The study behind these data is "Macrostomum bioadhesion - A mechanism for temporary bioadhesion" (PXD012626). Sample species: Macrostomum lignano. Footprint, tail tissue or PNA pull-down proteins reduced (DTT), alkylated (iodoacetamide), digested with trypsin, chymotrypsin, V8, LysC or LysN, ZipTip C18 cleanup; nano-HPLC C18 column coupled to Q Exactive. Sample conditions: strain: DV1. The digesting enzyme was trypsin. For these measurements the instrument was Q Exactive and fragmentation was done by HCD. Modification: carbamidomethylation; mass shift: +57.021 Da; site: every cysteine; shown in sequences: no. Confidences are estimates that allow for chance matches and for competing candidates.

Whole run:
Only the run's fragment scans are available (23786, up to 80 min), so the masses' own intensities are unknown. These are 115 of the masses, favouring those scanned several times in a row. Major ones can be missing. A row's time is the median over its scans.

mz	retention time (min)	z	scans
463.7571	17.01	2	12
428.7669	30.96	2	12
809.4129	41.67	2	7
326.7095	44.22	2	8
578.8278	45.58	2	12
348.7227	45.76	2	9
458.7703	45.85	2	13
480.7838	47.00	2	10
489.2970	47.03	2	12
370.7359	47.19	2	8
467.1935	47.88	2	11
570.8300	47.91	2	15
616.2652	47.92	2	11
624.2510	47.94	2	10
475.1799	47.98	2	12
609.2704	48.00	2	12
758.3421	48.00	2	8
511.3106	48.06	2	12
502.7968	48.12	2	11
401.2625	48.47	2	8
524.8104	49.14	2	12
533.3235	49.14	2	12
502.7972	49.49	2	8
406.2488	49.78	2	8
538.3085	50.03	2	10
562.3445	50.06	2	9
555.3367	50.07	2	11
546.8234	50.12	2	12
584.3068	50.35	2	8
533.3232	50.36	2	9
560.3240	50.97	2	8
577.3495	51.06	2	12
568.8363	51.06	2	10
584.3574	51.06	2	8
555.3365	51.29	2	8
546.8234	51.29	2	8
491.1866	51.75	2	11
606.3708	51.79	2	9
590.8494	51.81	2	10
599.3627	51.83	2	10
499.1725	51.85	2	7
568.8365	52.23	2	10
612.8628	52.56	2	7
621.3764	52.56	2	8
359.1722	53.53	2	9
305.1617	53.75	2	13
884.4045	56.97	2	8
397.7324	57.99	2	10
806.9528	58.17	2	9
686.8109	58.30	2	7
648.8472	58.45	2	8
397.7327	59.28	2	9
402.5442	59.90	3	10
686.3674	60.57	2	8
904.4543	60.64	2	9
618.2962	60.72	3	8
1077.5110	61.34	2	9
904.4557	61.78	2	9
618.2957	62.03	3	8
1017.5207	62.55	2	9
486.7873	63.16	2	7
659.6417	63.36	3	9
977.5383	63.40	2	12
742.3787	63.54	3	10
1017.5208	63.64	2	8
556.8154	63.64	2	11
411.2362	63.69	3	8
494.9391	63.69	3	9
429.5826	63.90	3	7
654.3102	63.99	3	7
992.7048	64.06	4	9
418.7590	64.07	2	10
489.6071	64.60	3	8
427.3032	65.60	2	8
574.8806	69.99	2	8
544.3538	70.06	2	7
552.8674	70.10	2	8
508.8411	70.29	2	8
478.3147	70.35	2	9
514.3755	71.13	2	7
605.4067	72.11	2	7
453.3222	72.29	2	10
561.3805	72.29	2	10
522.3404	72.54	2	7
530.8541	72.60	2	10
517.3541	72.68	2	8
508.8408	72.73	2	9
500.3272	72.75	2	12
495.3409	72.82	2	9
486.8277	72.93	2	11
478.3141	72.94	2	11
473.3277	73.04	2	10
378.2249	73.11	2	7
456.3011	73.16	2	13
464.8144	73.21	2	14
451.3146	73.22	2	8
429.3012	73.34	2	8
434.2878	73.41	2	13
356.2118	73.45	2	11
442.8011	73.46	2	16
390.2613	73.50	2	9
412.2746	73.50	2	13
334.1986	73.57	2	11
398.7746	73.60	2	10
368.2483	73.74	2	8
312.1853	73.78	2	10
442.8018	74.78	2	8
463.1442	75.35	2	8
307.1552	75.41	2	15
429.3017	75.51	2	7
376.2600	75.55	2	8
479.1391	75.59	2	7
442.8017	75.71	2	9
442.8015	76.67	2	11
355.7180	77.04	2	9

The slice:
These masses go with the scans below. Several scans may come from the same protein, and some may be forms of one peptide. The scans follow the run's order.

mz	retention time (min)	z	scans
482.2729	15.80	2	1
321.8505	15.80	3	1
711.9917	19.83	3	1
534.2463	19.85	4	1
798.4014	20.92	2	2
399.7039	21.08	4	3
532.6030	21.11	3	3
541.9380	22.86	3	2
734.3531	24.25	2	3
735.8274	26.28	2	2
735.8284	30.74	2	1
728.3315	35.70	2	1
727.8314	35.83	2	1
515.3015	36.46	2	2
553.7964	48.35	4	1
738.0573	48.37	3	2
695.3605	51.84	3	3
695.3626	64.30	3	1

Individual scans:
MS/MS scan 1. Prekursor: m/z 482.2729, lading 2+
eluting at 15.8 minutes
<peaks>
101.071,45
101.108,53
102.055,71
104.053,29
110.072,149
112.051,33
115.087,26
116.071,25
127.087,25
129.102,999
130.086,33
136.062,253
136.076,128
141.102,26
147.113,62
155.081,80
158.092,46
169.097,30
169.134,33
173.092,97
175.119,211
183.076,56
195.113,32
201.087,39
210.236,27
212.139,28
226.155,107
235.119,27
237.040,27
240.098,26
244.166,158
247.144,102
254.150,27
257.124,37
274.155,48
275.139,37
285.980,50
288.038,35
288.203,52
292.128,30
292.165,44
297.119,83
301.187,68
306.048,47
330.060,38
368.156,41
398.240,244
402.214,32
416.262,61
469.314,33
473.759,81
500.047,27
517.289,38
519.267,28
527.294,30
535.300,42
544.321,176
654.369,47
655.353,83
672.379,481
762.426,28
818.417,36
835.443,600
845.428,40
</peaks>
Best match: KYQQQLR [confident]
Fragment ions:
101.071 → imm(Q)
101.108 → a1
136.076 → imm(Y)
158.092 → y1-NH3
175.119 → y1
274.155 → b2-H2O
275.139 → b2-NH3
288.203 → y2
292.165 → b2
402.214 → b3-H2O
416.262 → y3
473.759 → precursor-NH3^2+
527.294 → y4-NH3
544.321 → y4
655.353 → y5-NH3
672.379 → y5
818.417 → y6-NH3
835.443 → y6
Probable co-eluting peptide: EANLHPGPK [z=2] - y1 147.113, b2 201.087, y2 244.166, y3 301.187, y4 398.240, y5 535.300, y7 762.426

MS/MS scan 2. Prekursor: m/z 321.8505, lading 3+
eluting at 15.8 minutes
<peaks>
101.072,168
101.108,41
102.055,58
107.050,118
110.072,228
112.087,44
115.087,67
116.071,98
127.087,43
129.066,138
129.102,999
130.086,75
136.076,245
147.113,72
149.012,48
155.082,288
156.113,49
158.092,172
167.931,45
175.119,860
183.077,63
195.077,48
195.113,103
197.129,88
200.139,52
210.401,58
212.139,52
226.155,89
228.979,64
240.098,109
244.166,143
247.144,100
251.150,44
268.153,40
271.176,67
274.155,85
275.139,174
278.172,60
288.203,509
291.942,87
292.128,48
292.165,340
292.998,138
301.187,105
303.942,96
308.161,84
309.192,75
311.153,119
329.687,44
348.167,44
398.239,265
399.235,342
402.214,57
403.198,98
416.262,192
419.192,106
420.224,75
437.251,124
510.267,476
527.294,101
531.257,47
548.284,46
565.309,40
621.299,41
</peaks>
The same neutral mass as scan 1, in a different charge state and at about the same time. The peaks in common include scan 1's b2, y1, y2 and y3.
Best match: KYQQQLR [confident]
Fragment ions:
101.072 → imm(Q)
101.108 → a1
112.087 → imm(R-NH3)
136.076 → imm(Y)
158.092 → y1-NH3
175.119 → y1
271.176 → y2-NH3
274.155 → b2-H2O
275.139 → b2-NH3
288.203 → y2
292.165 → b2
399.235 → y3-NH3
402.214 → b3-H2O
403.198 → b3-NH3
416.262 → y3
420.224 → b3
527.294 → y4-NH3
531.257 → b4-NH3
548.284 → b4

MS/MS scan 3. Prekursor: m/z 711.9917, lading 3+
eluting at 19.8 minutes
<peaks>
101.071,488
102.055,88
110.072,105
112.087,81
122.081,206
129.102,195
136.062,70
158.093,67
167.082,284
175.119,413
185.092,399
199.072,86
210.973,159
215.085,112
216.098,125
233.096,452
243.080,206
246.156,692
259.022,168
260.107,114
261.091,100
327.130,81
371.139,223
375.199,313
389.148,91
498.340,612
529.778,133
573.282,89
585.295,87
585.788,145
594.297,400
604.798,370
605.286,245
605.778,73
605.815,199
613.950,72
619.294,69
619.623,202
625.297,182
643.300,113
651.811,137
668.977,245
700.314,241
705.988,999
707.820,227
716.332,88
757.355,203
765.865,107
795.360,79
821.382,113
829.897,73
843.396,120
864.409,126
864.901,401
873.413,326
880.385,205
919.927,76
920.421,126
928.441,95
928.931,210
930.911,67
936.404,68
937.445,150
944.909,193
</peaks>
Best match: EMQSQVEDEQRQRDEAR [confident]
Fragment ions:
101.071 → imm(Q)
102.055 → a1
112.087 → imm(R-NH3)
158.093 → y1-NH3
175.119 → y1
216.098 → int QS
233.096 → a2
243.080 → b2-H2O
246.156 → y2
260.107 → int MQ
261.091 → b2
371.139 → b3-H2O
375.199 → y3
389.148 → b3
529.778 → y8^2+
585.295 → y9-H2O^2+
585.788 → y9-NH3^2+
594.297 → y9^2+
625.297 → y15^3+
643.300 → y10-NH3^2+
651.811 → y10^2+
668.977 → y16^3+
705.988 → precursor-H2O^3+
707.820 → y11-NH3^2+
716.332 → y11^2+
757.355 → y6-NH3
765.865 → y12^2+
821.382 → y13-NH3^2+
829.897 → y13^2+
864.409 → y14-H2O^2+
864.901 → y14-NH3^2+
873.413 → y14^2+
880.385 → b14^2+
928.441 → y15-H2O^2+
928.931 → y15-NH3^2+
936.404 → b15-NH3^2+
937.445 → y15^2+
944.909 → b15^2+

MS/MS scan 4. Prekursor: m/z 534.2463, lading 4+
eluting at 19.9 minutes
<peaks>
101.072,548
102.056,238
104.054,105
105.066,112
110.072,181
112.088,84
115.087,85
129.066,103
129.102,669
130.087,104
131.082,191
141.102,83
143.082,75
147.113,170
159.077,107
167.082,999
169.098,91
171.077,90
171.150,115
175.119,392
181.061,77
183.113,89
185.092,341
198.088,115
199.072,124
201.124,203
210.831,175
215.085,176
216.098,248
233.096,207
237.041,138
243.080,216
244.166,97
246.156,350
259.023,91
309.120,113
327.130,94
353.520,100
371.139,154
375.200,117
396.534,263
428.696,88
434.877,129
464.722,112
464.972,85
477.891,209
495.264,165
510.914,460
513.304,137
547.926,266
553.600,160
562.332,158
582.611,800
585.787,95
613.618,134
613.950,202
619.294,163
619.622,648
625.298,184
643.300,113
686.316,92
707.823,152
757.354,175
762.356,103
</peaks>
Same neutral mass as scan 3, at another charge and at about the same time. Shared peaks include scan 3's y1, y2, y3 and y15^3+.
Best match: EMQSQVEDEQRQRDEAR [confident]
Fragment ions:
101.072 → imm(Q)
102.056 → a1
104.054 → imm(M)
112.088 → imm(R-NH3)
175.119 → y1
233.096 → a2
243.080 → b2-H2O
246.156 → y2
353.520 → y8^3+
371.139 → b3-H2O
375.200 → y3
396.534 → y9^3+
434.877 → y10^3+
477.891 → y11^3+
510.914 → y12^3+
553.600 → y13^3+
582.611 → y14^3+
585.787 → y9-NH3^2+
625.298 → y15^3+
643.300 → y10-NH3^2+
707.823 → y11-NH3^2+
757.354 → y6-NH3

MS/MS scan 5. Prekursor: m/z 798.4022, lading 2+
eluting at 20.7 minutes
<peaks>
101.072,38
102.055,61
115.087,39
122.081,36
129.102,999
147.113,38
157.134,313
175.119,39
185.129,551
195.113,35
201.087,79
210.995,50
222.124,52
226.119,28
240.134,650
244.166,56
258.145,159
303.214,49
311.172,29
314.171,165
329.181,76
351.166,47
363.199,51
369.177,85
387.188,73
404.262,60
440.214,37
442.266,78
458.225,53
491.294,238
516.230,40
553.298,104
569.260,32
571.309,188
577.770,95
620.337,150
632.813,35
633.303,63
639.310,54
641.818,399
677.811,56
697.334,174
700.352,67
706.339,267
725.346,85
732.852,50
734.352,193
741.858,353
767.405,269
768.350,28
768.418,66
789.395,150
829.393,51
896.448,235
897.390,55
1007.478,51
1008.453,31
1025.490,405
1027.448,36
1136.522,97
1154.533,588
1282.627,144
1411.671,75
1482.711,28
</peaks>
Best match: LAEKEEEFESTRK [possible]; IAEKEEEFESTRK [possible]
The I/L forms fit the peaks equally well.
Fragment ions for the leading candidate:
102.055 → imm(E)
129.102 → y1-H2O
147.113 → y1
157.134 → a2
185.129 → b2
201.087 → int AE
240.134 → int EK-H2O
258.145 → int EK
303.214 → y2
311.172 → int AEK-H2O
314.171 → b3
329.181 → int AEK
369.177 → int EKE-H2O
387.188 → int EKE
404.262 → y3
440.214 → y7-NH3^2+
442.266 → b4
458.225 → int AEKE
491.294 → y4
516.230 → int EKEE
553.298 → b5-H2O
569.260 → y9-NH3^2+
571.309 → b5
577.770 → y9^2+
620.337 → y5
632.813 → y10-H2O^2+
633.303 → y10-NH3^2+
641.818 → y10^2+
697.334 → y11-H2O^2+
700.352 → b6
706.339 → y11^2+
725.346 → b12^2+
732.852 → y12-H2O^2+
741.858 → y12^2+
767.405 → y6
789.395 → precursor-H2O^2+
829.393 → b7
896.448 → y7
1007.478 → y8-H2O
1025.490 → y8
1136.522 → y9-H2O
1154.533 → y9
1282.627 → y10
1411.671 → y11
1482.711 → y12

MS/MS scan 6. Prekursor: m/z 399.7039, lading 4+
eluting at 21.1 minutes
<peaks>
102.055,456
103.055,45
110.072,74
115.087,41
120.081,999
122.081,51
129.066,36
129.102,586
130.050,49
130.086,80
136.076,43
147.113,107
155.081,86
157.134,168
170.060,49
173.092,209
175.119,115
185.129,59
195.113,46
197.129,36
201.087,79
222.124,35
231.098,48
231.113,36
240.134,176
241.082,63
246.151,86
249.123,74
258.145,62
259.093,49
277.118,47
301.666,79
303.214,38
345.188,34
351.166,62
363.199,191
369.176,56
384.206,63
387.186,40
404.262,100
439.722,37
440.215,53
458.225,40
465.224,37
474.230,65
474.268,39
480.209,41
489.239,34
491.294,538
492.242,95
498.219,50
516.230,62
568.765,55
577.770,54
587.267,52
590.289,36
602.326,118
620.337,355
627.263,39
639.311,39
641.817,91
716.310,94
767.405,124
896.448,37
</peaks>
Best match: LAEKEEEFESTRK [possible]; IAEKEEEFESTRK [possible]
The I/L forms fit the peaks equally well.
Fragment ions for the leading candidate:
102.055 → imm(E)
120.081 → imm(F)
129.102 → y1-H2O
130.086 → y1-NH3
147.113 → y1
157.134 → a2
173.092 → int AE-CO
185.129 → b2
201.087 → int AE
231.098 → int EE-CO
240.134 → int EK-H2O
241.082 → int EE-H2O
246.151 → y4^2+
249.123 → int EF-CO
258.145 → int EK
259.093 → int EE
277.118 → int EF
301.666 → y5-H2O^2+
303.214 → y2
345.188 → int STR
369.176 → int EKE-H2O
384.206 → y6^2+
387.186 → int EKE
404.262 → y3
439.722 → y7-H2O^2+
440.215 → y7-NH3^2+
458.225 → int AEKE
474.230 → int ESTR
474.268 → y4-NH3
491.294 → y4
516.230 → int EKEE
568.765 → y9-H2O^2+
577.770 → y9^2+
602.326 → y5-H2O
620.337 → y5
641.817 → y10^2+
767.405 → y6
896.448 → y7

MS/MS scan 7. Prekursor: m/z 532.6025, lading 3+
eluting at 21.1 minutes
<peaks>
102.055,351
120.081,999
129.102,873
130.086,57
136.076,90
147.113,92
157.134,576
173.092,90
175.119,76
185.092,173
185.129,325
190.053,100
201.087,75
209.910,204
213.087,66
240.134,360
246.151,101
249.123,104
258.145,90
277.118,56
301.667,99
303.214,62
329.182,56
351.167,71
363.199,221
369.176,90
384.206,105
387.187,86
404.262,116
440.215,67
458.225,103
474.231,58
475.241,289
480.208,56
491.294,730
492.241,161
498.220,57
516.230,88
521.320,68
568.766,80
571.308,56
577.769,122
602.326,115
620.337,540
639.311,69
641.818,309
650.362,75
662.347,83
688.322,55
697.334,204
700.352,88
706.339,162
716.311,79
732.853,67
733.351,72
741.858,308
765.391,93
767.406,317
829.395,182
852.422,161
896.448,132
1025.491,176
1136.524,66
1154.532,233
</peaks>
Best match: LAEKEEEFESTRK [possible]; IAEKEEEFESTRK [possible]
The I/L forms fit the peaks equally well.
Fragment ions for the leading candidate:
102.055 → imm(E)
120.081 → imm(F)
129.102 → y1-H2O
130.086 → y1-NH3
147.113 → y1
157.134 → a2
173.092 → int AE-CO
185.129 → b2
201.087 → int AE
240.134 → int EK-H2O
246.151 → y4^2+
249.123 → int EF-CO
258.145 → int EK
277.118 → int EF
301.667 → y5-H2O^2+
303.214 → y2
329.182 → int AEK
369.176 → int EKE-H2O
384.206 → y6^2+
387.187 → int EKE
404.262 → y3
440.215 → y7-NH3^2+
458.225 → int AEKE
474.231 → int ESTR
491.294 → y4
516.230 → int EKEE
568.766 → y9-H2O^2+
571.308 → b5
577.769 → y9^2+
602.326 → y5-H2O
620.337 → y5
641.818 → y10^2+
697.334 → y11-H2O^2+
700.352 → b6
706.339 → y11^2+
732.853 → y12-H2O^2+
733.351 → y12-NH3^2+
741.858 → y12^2+
767.406 → y6
829.395 → b7
896.448 → y7
1025.491 → y8
1136.524 → y9-H2O
1154.532 → y9

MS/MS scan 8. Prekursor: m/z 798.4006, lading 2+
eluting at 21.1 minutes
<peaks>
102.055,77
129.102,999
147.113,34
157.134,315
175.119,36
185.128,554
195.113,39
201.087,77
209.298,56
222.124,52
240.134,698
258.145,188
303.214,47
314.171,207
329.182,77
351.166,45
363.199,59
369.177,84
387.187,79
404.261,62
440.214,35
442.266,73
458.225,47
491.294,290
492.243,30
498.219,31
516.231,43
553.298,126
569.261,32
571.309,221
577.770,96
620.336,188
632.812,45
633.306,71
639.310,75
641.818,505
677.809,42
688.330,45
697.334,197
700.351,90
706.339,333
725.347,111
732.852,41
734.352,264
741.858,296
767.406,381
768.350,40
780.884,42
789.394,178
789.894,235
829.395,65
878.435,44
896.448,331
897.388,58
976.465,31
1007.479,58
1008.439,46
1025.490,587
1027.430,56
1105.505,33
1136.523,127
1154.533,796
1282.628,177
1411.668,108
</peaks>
Best match: LAEKEEEFESTRK [possible]; IAEKEEEFESTRK [possible]
The I/L forms fit the peaks equally well.
Fragment ions for the leading candidate:
102.055 → imm(E)
129.102 → y1-H2O
147.113 → y1
157.134 → a2
185.128 → b2
201.087 → int AE
240.134 → int EK-H2O
258.145 → int EK
303.214 → y2
314.171 → b3
329.182 → int AEK
369.177 → int EKE-H2O
387.187 → int EKE
404.261 → y3
440.214 → y7-NH3^2+
442.266 → b4
458.225 → int AEKE
491.294 → y4
516.231 → int EKEE
553.298 → b5-H2O
569.261 → y9-NH3^2+
571.309 → b5
577.770 → y9^2+
620.336 → y5
632.812 → y10-H2O^2+
633.306 → y10-NH3^2+
641.818 → y10^2+
697.334 → y11-H2O^2+
700.351 → b6
706.339 → y11^2+
725.347 → b12^2+
732.852 → y12-H2O^2+
741.858 → y12^2+
767.406 → y6
789.394 → precursor-H2O^2+
789.894 → precursor-NH3^2+
829.395 → b7
878.435 → y7-H2O
896.448 → y7
976.465 → b8
1007.479 → y8-H2O
1025.490 → y8
1105.505 → b9
1136.523 → y9-H2O
1154.533 → y9
1282.628 → y10
1411.668 → y11

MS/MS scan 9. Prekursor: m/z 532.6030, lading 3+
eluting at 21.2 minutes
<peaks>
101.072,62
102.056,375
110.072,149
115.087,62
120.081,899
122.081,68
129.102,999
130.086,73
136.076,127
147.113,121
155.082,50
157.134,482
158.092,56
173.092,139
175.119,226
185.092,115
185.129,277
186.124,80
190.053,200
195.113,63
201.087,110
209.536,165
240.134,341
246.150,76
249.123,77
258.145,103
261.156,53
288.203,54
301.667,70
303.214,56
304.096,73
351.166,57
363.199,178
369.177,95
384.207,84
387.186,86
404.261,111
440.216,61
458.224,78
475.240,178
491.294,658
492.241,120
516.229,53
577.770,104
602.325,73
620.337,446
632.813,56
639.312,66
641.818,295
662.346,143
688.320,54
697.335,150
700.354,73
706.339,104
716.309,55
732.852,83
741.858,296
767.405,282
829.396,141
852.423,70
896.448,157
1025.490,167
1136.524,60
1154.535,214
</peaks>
Best match: LAEKEEEFESTRK [possible]; IAEKEEEFESTRK [possible]
The I/L forms fit the peaks equally well.
Fragment ions for the leading candidate:
102.056 → imm(E)
120.081 → imm(F)
129.102 → y1-H2O
130.086 → y1-NH3
147.113 → y1
157.134 → a2
173.092 → int AE-CO
185.129 → b2
201.087 → int AE
240.134 → int EK-H2O
246.150 → y4^2+
258.145 → int EK
301.667 → y5-H2O^2+
303.214 → y2
369.177 → int EKE-H2O
384.207 → y6^2+
387.186 → int EKE
404.261 → y3
440.216 → y7-NH3^2+
458.224 → int AEKE
491.294 → y4
516.229 → int EKEE
577.770 → y9^2+
602.325 → y5-H2O
620.337 → y5
632.813 → y10-H2O^2+
641.818 → y10^2+
697.335 → y11-H2O^2+
700.354 → b6
706.339 → y11^2+
732.852 → y12-H2O^2+
741.858 → y12^2+
767.405 → y6
829.396 → b7
896.448 → y7
1025.490 → y8
1136.524 → y9-H2O
1154.535 → y9

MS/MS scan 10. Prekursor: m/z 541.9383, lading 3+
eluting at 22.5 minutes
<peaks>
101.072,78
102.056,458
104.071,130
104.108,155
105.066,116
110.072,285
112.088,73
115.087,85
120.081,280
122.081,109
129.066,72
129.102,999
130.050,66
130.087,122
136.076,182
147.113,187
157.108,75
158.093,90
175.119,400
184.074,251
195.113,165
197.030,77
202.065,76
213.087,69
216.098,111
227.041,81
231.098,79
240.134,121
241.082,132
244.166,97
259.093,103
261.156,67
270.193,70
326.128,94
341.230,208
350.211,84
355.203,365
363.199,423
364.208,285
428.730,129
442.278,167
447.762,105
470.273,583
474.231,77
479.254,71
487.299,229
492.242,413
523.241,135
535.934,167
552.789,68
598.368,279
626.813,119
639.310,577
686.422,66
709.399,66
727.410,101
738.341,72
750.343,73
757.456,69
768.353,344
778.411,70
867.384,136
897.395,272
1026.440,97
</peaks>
Best match: RLAEKEEEFESTR [possible]; RIAEKEEEFESTR [possible]
The I/L forms fit the peaks equally well.
Fragment ions for the leading candidate:
102.056 → imm(E)
112.088 → imm(R-NH3)
120.081 → imm(F)
157.108 → y1-H2O
158.093 → y1-NH3
175.119 → y1
231.098 → int EE-CO
241.082 → int EE-H2O
259.093 → int EE
270.193 → b2
341.230 → b3
355.203 → b6-H2O^2+
363.199 → y3
364.208 → b6^2+
428.730 → b7^2+
442.278 → a4
470.273 → b4
474.231 → y4-H2O
492.242 → y4
535.934 → precursor-H2O^3+
598.368 → b5
639.310 → y5
709.399 → b6-H2O
727.410 → b6
750.343 → y6-H2O
768.353 → y6
897.395 → y7
1026.440 → y8
Probable co-eluting peptide: MGHAGAIIAGGK [z=2] - y1 147.113, y3 261.156, b3 326.128, y8 686.422, y9 757.456

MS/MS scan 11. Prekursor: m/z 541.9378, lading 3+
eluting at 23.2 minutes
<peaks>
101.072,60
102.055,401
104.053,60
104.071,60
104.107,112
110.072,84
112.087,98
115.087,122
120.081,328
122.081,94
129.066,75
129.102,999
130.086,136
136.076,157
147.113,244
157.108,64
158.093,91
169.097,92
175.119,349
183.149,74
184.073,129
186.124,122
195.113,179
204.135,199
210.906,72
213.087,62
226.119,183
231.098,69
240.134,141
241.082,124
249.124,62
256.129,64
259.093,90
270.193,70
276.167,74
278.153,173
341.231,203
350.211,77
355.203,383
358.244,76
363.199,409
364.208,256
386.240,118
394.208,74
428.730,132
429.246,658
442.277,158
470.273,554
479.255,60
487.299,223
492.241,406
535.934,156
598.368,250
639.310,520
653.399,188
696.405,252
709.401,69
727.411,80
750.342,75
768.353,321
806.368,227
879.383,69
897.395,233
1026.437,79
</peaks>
Best match: RLAEKEEEFESTR [possible]; RIAEKEEEFESTR [possible]
The I/L forms fit the peaks equally well.
Fragment ions for the leading candidate:
102.055 → imm(E)
112.087 → imm(R-NH3)
120.081 → imm(F)
157.108 → y1-H2O
158.093 → y1-NH3
175.119 → y1
231.098 → int EE-CO
241.082 → int EE-H2O
259.093 → int EE
270.193 → b2
276.167 → y2
341.231 → b3
355.203 → b6-H2O^2+
363.199 → y3
364.208 → b6^2+
428.730 → b7^2+
442.277 → a4
470.273 → b4
492.241 → y4
535.934 → precursor-H2O^3+
598.368 → b5
639.310 → y5
709.401 → b6-H2O
727.411 → b6
750.342 → y6-H2O
768.353 → y6
879.383 → y7-H2O
897.395 → y7
1026.437 → y8
Probable co-eluting peptide: KGSLPAVPQGK [z=2] - y1 147.113, b2 186.124, y2 204.135, b4 386.240, y4 429.246, b7 653.399, y7 696.405

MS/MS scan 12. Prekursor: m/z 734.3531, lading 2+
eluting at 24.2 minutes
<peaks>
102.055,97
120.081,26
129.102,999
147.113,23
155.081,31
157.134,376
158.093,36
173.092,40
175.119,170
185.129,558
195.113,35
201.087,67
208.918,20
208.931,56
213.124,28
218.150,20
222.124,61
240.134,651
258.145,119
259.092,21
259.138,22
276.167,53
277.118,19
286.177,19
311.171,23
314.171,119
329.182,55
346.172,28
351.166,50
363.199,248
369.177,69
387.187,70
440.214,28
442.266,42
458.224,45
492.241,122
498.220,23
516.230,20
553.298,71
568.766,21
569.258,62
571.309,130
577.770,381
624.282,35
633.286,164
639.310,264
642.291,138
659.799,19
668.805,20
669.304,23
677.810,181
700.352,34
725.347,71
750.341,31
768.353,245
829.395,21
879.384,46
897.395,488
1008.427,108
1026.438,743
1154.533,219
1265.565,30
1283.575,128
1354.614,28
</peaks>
Best match: LAEKEEEFESTR [possible]; IAEKEEEFESTR [possible]
The I/L forms fit the peaks equally well.
Fragment ions for the leading candidate:
102.055 → imm(E)
120.081 → imm(F)
157.134 → a2
158.093 → y1-NH3
173.092 → int AE-CO
175.119 → y1
185.129 → b2
201.087 → int AE
240.134 → int EK-H2O
258.145 → int EK
259.092 → int EE
259.138 → y2-NH3
276.167 → y2
277.118 → int EF
286.177 → a3
311.171 → int AEK-H2O
314.171 → b3
329.182 → int AEK
346.172 → y3-NH3
363.199 → y3
369.177 → int EKE-H2O
387.187 → int EKE
442.266 → b4
458.224 → int AEKE
492.241 → y4
516.230 → int EKEE
553.298 → b5-H2O
568.766 → y9-H2O^2+
569.258 → y9-NH3^2+
571.309 → b5
577.770 → y9^2+
633.286 → y10-H2O^2+
639.310 → y5
642.291 → y10^2+
668.805 → y11-H2O^2+
669.304 → y11-H2O^2+ M+1
677.810 → y11^2+
700.352 → b6
725.347 → precursor-H2O^2+
750.341 → y6-H2O
768.353 → y6
829.395 → b7
879.384 → y7-H2O
897.395 → y7
1008.427 → y8-H2O
1026.438 → y8
1154.533 → y9
1265.565 → y10-H2O
1283.575 → y10
1354.614 → y11

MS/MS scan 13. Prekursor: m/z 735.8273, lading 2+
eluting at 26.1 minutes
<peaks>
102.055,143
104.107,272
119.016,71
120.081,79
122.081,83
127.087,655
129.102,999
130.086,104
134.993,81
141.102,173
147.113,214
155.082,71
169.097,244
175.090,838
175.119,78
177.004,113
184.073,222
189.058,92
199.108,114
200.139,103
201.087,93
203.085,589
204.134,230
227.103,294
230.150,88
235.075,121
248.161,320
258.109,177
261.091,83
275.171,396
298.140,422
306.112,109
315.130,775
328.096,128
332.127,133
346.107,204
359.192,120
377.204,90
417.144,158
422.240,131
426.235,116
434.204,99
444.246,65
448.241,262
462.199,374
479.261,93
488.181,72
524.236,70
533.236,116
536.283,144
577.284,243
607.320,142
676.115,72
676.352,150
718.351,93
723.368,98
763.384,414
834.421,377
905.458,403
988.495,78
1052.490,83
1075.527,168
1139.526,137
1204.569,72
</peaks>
Best match: AMESM(ox)AASVEAETK [confident]
Fragment ions:
102.055 → imm(E)
129.102 → y1-H2O
130.086 → y1-NH3
147.113 → y1
175.090 → a2
203.085 → b2
230.150 → y2-H2O
248.161 → y2
306.112 → int SM(ox)A
332.127 → b3
359.192 → y3-H2O
377.204 → y3
448.241 → y4
577.284 → y5
676.352 → y6
763.384 → y7
834.421 → y8
905.458 → y9
988.495 → y10-CH4SO
1052.490 → y10
1075.527 → y11-CH4SO
1139.526 → y11
1204.569 → y12-CH4SO

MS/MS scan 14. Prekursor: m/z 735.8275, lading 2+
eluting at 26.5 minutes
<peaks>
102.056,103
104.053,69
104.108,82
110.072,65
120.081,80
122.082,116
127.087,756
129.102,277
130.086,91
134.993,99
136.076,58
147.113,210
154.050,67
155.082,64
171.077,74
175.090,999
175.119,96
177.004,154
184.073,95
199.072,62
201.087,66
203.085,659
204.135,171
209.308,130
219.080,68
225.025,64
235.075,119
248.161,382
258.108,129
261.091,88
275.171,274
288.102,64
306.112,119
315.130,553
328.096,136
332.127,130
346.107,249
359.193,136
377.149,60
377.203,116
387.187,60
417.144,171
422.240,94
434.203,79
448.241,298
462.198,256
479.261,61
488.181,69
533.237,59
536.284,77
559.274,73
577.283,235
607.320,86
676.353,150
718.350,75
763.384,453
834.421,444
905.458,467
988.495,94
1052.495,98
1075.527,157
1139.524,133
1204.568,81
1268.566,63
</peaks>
The same precursor as scan 13 and at about the same time. The peaks in common include scan 13's y4, y5, y6, y7, y8, y9, y10 and y11.
Best match: AMESM(ox)AASVEAETK [confident]
Fragment ions:
102.056 → imm(E)
104.053 → imm(M)
129.102 → y1-H2O
130.086 → y1-NH3
147.113 → y1
175.090 → a2
201.087 → int EA
203.085 → b2
219.080 → int M(ox)A
235.075 → int SM(ox)
248.161 → y2
261.091 → int ME
288.102 → int SM(ox)A-H2O
306.112 → int SM(ox)A
332.127 → b3
359.193 → y3-H2O
377.149 → int SM(ox)AA
377.203 → y3
387.187 → int ASVE
448.241 → y4
559.274 → y5-H2O
577.283 → y5
676.353 → y6
763.384 → y7
834.421 → y8
905.458 → y9
988.495 → y10-CH4SO
1052.495 → y10
1075.527 → y11-CH4SO
1139.524 → y11
1204.568 → y12-CH4SO
1268.566 → y12

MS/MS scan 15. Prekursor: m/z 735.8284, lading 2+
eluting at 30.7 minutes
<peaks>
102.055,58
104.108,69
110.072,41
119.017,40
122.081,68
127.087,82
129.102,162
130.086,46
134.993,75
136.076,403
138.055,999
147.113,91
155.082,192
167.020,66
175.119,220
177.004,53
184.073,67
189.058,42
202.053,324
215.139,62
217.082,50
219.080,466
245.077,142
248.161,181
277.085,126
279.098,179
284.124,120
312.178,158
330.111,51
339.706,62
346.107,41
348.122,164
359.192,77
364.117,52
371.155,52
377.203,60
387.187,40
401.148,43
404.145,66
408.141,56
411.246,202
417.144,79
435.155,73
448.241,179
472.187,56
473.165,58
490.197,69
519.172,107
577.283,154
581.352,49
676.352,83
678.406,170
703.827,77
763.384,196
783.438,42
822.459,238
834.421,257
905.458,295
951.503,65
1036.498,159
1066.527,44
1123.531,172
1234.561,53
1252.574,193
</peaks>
The same precursor as scan 14, but 4 min later. A modification may sit on another residue here, which would move the fragments between the two sites. Recurring here: scan 14's y2, y3, y4, y5, y6, y7, y8 and y9.
Best match: AM(ox)ESMAASVEAETK [confident]
Fragment ions:
102.055 → imm(E)
129.102 → y1-H2O
130.086 → y1-NH3
147.113 → y1
155.082 → b2-CH4SO
219.080 → b2
248.161 → y2
284.124 → b3-CH4SO
330.111 → b3-H2O
346.107 → int M(ox)ES-H2O
348.122 → b3
359.192 → y3-H2O
364.117 → int M(ox)ES
371.155 → b4-CH4SO
377.203 → y3
387.187 → int ASVE
417.144 → b4-H2O
435.155 → b4
448.241 → y4
577.283 → y5
676.352 → y6
703.827 → precursor-CH4SO^2+
763.384 → y7
834.421 → y8
905.458 → y9
1036.498 → y10
1123.531 → y11
1234.561 → y12-H2O
1252.574 → y12

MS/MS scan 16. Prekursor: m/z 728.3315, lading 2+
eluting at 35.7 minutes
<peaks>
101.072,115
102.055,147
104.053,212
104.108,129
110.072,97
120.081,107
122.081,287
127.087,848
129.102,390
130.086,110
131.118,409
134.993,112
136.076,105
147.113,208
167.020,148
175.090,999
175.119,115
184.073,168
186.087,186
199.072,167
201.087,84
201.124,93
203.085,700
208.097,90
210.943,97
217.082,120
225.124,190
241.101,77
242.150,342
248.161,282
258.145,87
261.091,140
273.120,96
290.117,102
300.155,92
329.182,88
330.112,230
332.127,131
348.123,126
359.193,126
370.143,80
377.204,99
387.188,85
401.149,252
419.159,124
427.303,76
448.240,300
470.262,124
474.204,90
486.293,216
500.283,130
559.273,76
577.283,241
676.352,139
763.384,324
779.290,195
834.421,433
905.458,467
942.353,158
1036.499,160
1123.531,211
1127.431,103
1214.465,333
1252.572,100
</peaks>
Best match: AMESMAASVEAETK as its M+1 isotope [confident]
Fragment ions:
102.055 → imm(E)
104.053 → imm(M)
129.102 → y1-H2O
130.086 → y1-NH3
147.113 → y1
175.090 → a2
199.072 → int ES-H2O
201.087 → int EA
203.085 → b2
217.082 → int ES
248.161 → y2
258.145 → int ASV
261.091 → int ME
290.117 → int SMA
300.155 → int VEA
329.182 → int AASV
330.112 → int MES-H2O
332.127 → b3
348.123 → int MES
359.193 → y3-H2O
377.204 → y3
387.188 → int ASVE
401.149 → b4-H2O
419.159 → b4
448.240 → y4
559.273 → y5-H2O
577.283 → y5
676.352 → y6
763.384 → y7
834.421 → y8
905.458 → y9
1036.499 → y10
1123.531 → y11
1252.572 → y12

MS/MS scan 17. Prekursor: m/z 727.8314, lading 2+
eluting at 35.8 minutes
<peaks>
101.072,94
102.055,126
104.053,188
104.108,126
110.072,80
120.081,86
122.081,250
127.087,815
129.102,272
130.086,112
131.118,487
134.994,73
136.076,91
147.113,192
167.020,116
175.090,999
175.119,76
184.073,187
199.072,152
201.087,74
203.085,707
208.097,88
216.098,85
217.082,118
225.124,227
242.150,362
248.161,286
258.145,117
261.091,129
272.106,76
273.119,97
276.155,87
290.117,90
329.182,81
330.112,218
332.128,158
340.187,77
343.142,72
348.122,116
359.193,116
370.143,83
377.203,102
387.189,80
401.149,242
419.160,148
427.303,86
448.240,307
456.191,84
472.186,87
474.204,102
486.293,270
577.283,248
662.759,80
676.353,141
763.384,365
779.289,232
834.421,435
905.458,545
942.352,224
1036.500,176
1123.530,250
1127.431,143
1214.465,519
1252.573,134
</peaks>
Relative to scan 13, this peptide measures about 15.99 Da lighter. The peaks in common include that scan's y2, y3, y4, y5, y6, y7, y8 and y9. Shifted by that mass: scan 13's y10 to 1036.500, y11 to 1123.530.
Best match: AMESMAASVEAETK [confident]
Fragment ions:
102.055 → imm(E)
104.053 → imm(M)
129.102 → y1-H2O
130.086 → y1-NH3
147.113 → y1
175.090 → a2
199.072 → int ES-H2O
201.087 → int EA
203.085 → b2
217.082 → int ES
248.161 → y2
258.145 → int ASV
261.091 → int ME
272.106 → int SMA-H2O
290.117 → int SMA
329.182 → int AASV
330.112 → int MES-H2O
332.128 → b3
348.122 → int MES
359.193 → y3-H2O
377.203 → y3
387.189 → int ASVE
401.149 → b4-H2O
419.160 → b4
448.240 → y4
577.283 → y5
676.353 → y6
763.384 → y7
834.421 → y8
905.458 → y9
1036.500 → y10
1123.530 → y11
1252.573 → y12

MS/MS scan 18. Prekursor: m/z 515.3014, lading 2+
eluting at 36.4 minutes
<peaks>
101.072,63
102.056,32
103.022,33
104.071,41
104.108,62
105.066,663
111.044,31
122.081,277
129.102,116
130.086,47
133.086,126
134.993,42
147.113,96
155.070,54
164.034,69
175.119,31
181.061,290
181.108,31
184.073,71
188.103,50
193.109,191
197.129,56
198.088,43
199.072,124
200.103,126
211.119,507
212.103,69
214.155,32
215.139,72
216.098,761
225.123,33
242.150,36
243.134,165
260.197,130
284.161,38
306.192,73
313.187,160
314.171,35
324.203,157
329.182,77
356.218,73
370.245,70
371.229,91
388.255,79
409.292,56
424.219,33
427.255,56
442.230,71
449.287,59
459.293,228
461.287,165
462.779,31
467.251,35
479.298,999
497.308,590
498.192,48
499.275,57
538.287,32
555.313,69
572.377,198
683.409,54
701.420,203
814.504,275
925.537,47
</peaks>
Best match: SQLEIAQLK [confident]
Fragment ions:
101.072 → imm(Q)
102.056 → imm(E)
129.102 → y1-H2O
130.086 → y1-NH3
147.113 → y1
188.103 → a2
198.088 → b2-H2O
199.072 → b2-NH3
216.098 → b2
260.197 → y2
313.187 → int IAQ
314.171 → int EIA
329.182 → b3
356.218 → int LEI
370.245 → y3-H2O
371.229 → y3-NH3
388.255 → y3
427.255 → int LEIA
442.230 → int EIAQ
459.293 → y4
462.779 → y8-H2O^2+
572.377 → y5
683.409 → y6-H2O
701.420 → y6
814.504 → y7
925.537 → y8-NH3

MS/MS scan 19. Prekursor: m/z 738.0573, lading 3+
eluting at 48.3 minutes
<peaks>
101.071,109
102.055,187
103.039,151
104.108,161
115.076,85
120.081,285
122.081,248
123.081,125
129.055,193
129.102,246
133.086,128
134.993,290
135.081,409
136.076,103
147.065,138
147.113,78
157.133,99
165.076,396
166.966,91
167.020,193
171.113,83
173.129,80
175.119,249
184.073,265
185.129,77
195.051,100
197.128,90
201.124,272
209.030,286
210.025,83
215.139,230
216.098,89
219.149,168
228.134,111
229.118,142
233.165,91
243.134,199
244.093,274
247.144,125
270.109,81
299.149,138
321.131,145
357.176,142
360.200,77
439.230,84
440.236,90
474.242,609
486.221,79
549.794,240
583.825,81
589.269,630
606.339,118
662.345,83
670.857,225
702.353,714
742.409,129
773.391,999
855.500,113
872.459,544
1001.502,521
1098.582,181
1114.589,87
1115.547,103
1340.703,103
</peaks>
Best match: KKLEQDINELEVALDNANR [confident]
Fragment ions:
101.071 → imm(Q)
102.055 → imm(E)
129.102 → b2^2+
157.133 → int AL-CO
171.113 → int VA
175.119 → y1
185.129 → int AL
201.124 → int DI-CO
215.139 → int LE-CO
216.098 → int QD-CO
228.134 → int IN
229.118 → int DI
243.134 → int LE
244.093 → int QD
357.176 → int QDI
360.200 → y3
474.242 → y4
486.221 → int LEQD
549.794 → b9^2+
589.269 → y5
606.339 → b10^2+
662.345 → b11-NH3^2+
670.857 → b11^2+
702.353 → y6
742.409 → b6
773.391 → y7
855.500 → b7
872.459 → y8
1001.502 → y9
1098.582 → b9
1114.589 → y10
1340.703 → b11

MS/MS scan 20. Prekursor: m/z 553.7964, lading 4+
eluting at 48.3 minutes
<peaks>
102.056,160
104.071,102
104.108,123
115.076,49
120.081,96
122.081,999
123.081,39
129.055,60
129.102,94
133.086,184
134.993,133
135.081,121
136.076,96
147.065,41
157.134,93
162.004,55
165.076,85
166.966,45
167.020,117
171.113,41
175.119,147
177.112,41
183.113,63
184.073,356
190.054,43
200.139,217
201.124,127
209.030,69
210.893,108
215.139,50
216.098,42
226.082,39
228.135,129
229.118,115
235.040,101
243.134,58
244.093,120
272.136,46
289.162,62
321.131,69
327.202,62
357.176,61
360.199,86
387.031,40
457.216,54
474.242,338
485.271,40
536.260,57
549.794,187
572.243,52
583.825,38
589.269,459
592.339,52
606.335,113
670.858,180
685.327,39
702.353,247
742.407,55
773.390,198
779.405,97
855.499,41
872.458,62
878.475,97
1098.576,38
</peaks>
The same neutral mass as scan 19, in a different charge state and at about the same time. Recurring here: scan 19's b11^2+, y1, y3, y4, y5, y6, y7 and y8.
Best match: KKLEQDINELEVALDNANR [confident]
Fragment ions:
102.056 → imm(E)
129.102 → b2^2+
175.119 → y1
272.136 → y2-NH3
289.162 → y2
357.176 → int QDI
360.199 → y3
457.216 → y4-NH3
474.242 → y4
485.271 → b8^2+
549.794 → b9^2+
572.243 → y5-NH3
589.269 → y5
606.335 → b10^2+
670.858 → b11^2+
685.327 → y6-NH3
702.353 → y6
742.407 → b6
773.390 → y7
855.499 → b7
872.458 → y8
1098.576 → b9

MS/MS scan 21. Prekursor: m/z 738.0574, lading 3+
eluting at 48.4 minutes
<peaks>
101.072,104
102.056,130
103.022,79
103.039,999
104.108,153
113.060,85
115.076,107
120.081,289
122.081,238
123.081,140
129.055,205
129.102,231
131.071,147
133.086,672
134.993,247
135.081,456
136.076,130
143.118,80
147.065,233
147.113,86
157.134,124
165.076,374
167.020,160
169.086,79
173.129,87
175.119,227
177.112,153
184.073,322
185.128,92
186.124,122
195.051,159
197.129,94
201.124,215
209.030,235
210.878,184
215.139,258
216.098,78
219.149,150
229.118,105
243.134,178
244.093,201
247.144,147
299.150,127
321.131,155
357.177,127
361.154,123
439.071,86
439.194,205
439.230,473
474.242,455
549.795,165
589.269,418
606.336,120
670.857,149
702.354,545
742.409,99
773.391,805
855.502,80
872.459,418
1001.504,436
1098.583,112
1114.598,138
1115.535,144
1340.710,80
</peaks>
Same precursor as scan 19 and at about the same time. Shared peaks include scan 19's b11^2+, y1, y4, y5, y6, y7, y8 and y9.
Best match: KKLEQDINELEVALDNANR [confident]
Fragment ions:
101.072 → imm(Q)
102.056 → imm(E)
129.102 → b2^2+
175.119 → y1
357.177 → int QDI
474.242 → y4
549.795 → b9^2+
589.269 → y5
606.336 → b10^2+
670.857 → b11^2+
702.354 → y6
742.409 → b6
773.391 → y7
855.502 → b7
872.459 → y8
1001.504 → y9
1098.583 → b9
1340.710 → b11

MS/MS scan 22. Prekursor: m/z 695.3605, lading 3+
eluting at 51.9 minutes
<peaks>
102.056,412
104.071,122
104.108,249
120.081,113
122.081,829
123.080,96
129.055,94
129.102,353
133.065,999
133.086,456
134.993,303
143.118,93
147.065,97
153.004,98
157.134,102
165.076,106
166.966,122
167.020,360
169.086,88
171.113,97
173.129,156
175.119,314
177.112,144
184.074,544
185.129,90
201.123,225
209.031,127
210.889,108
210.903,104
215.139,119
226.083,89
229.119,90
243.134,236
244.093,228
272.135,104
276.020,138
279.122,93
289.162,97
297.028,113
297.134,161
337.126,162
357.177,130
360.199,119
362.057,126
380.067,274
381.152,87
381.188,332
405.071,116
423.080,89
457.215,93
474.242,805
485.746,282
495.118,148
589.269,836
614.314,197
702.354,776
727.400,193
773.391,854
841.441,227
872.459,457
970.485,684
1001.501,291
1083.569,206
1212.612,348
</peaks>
Relative to scan 19, this peptide measures about 128.09 Da lighter. Shared peaks include that scan's y1, y3, y4, y5, y6, y7, y8 and y9. Shifted by that mass, divided by the ion's charge: scan 19's b6 to 614.314 (b5 here), b7 to 727.400 (b6 here), b9 to 970.485 (b8 here), b9^2+ to 485.746 (b8^2+ here), b11 to 1212.612 (b10 here).
Best match: KLEQDINELEVALDNANR [confident]
Fragment ions:
102.056 → imm(E)
143.118 → int VA-CO
157.134 → int AL-CO
171.113 → int VA
175.119 → y1
177.112 → b3-H2O^2+
185.129 → int AL
201.123 → int DI-CO
215.139 → int LE-CO
229.119 → int DI
243.134 → int LE
244.093 → int QD
272.135 → y2-NH3
289.162 → y2
357.177 → int QDI
360.199 → y3
457.215 → y4-NH3
474.242 → y4
485.746 → b8^2+
589.269 → y5
614.314 → b5
702.354 → y6
727.400 → b6
773.391 → y7
841.441 → b7
872.459 → y8
970.485 → b8
1001.501 → y9
1083.569 → b9
1212.612 → b10

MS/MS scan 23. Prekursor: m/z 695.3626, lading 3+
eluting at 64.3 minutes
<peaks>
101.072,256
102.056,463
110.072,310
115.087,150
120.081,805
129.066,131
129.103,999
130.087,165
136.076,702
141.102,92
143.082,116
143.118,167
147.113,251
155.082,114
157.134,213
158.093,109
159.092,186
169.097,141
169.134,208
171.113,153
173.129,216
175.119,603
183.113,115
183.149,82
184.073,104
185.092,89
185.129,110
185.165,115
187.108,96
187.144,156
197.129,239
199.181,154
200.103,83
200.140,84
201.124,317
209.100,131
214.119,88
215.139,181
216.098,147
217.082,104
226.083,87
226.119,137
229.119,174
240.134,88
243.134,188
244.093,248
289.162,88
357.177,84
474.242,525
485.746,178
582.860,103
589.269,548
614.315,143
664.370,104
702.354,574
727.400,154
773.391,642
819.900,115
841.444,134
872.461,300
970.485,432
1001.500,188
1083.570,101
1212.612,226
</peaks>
The same precursor as scan 22, but 12 min later. Shared peaks include scan 22's y1, y2, y4, y5, y6, y7, y8 and y9.
Best match: KLEQDINELEVALDNANR [confident]
Fragment ions:
101.072 → imm(Q)
102.056 → imm(E)
158.093 → y1-NH3
175.119 → y1
289.162 → y2
357.177 → int QDI
474.242 → y4
485.746 → b8^2+
589.269 → y5
614.315 → b5
702.354 → y6
727.400 → b6
773.391 → y7
841.444 → b7
872.461 → y8
970.485 → b8
1001.500 → y9
1083.570 → b9
1212.612 → b10

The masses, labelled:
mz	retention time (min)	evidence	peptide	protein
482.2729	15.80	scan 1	KYQQQLR	Paramyosin (A0A1I8JI03)
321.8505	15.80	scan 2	KYQQQLR	Paramyosin (A0A1I8JI03)
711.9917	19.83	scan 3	EMQSQVEDEQRQRDEAR	Paramyosin (A0A1I8JI03)
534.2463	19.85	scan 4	EMQSQVEDEQRQRDEAR	Paramyosin (A0A1I8JI03)
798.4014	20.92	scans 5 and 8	LAEKEEEFESTRK (I or L uncertain)	Paramyosin (A0A1I8JI03)
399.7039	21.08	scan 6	LAEKEEEFESTRK (I or L uncertain)	Paramyosin (A0A1I8JI03)
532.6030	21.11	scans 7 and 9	LAEKEEEFESTRK (I or L uncertain)	Paramyosin (A0A1I8JI03)
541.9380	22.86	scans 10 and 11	RLAEKEEEFESTR (I or L uncertain)	Paramyosin (A0A1I8JI03)
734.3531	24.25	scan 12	LAEKEEEFESTR (I or L uncertain)	Paramyosin (A0A1I8JI03)
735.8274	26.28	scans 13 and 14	AMESM(ox)AASVEAETK	Paramyosin (A0A1I8JI03)
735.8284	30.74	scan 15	AM(ox)ESMAASVEAETK	Paramyosin (A0A1I8JI03)
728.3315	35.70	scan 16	AMESMAASVEAETK as its M+1 isotope	Paramyosin (A0A1I8JI03)
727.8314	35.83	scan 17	AMESMAASVEAETK	Paramyosin (A0A1I8JI03)
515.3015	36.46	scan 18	SQLEIAQLK	Paramyosin (A0A1I8JI03)
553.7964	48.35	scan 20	KKLEQDINELEVALDNANR	Paramyosin (A0A1I8JI03)
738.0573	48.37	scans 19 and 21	KKLEQDINELEVALDNANR	Paramyosin (A0A1I8JI03)
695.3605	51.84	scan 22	KLEQDINELEVALDNANR	Paramyosin (A0A1I8JI03)
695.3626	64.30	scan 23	KLEQDINELEVALDNANR	Paramyosin (A0A1I8JI03)

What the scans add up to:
- Scans 1, 2, 3, 4, 5, 6, 7, 8, 9, 10, 11, 12, 13, 14, 15, 16, 17, 18, 19, 20, 21, 22 and 23: 9 peptides of Paramyosin (A0A1I8JI03). These scans cover residues 1587-1595, 1601-1614, 1619-1632, 1642-1660 and 1671-1694 of its 1988 residues.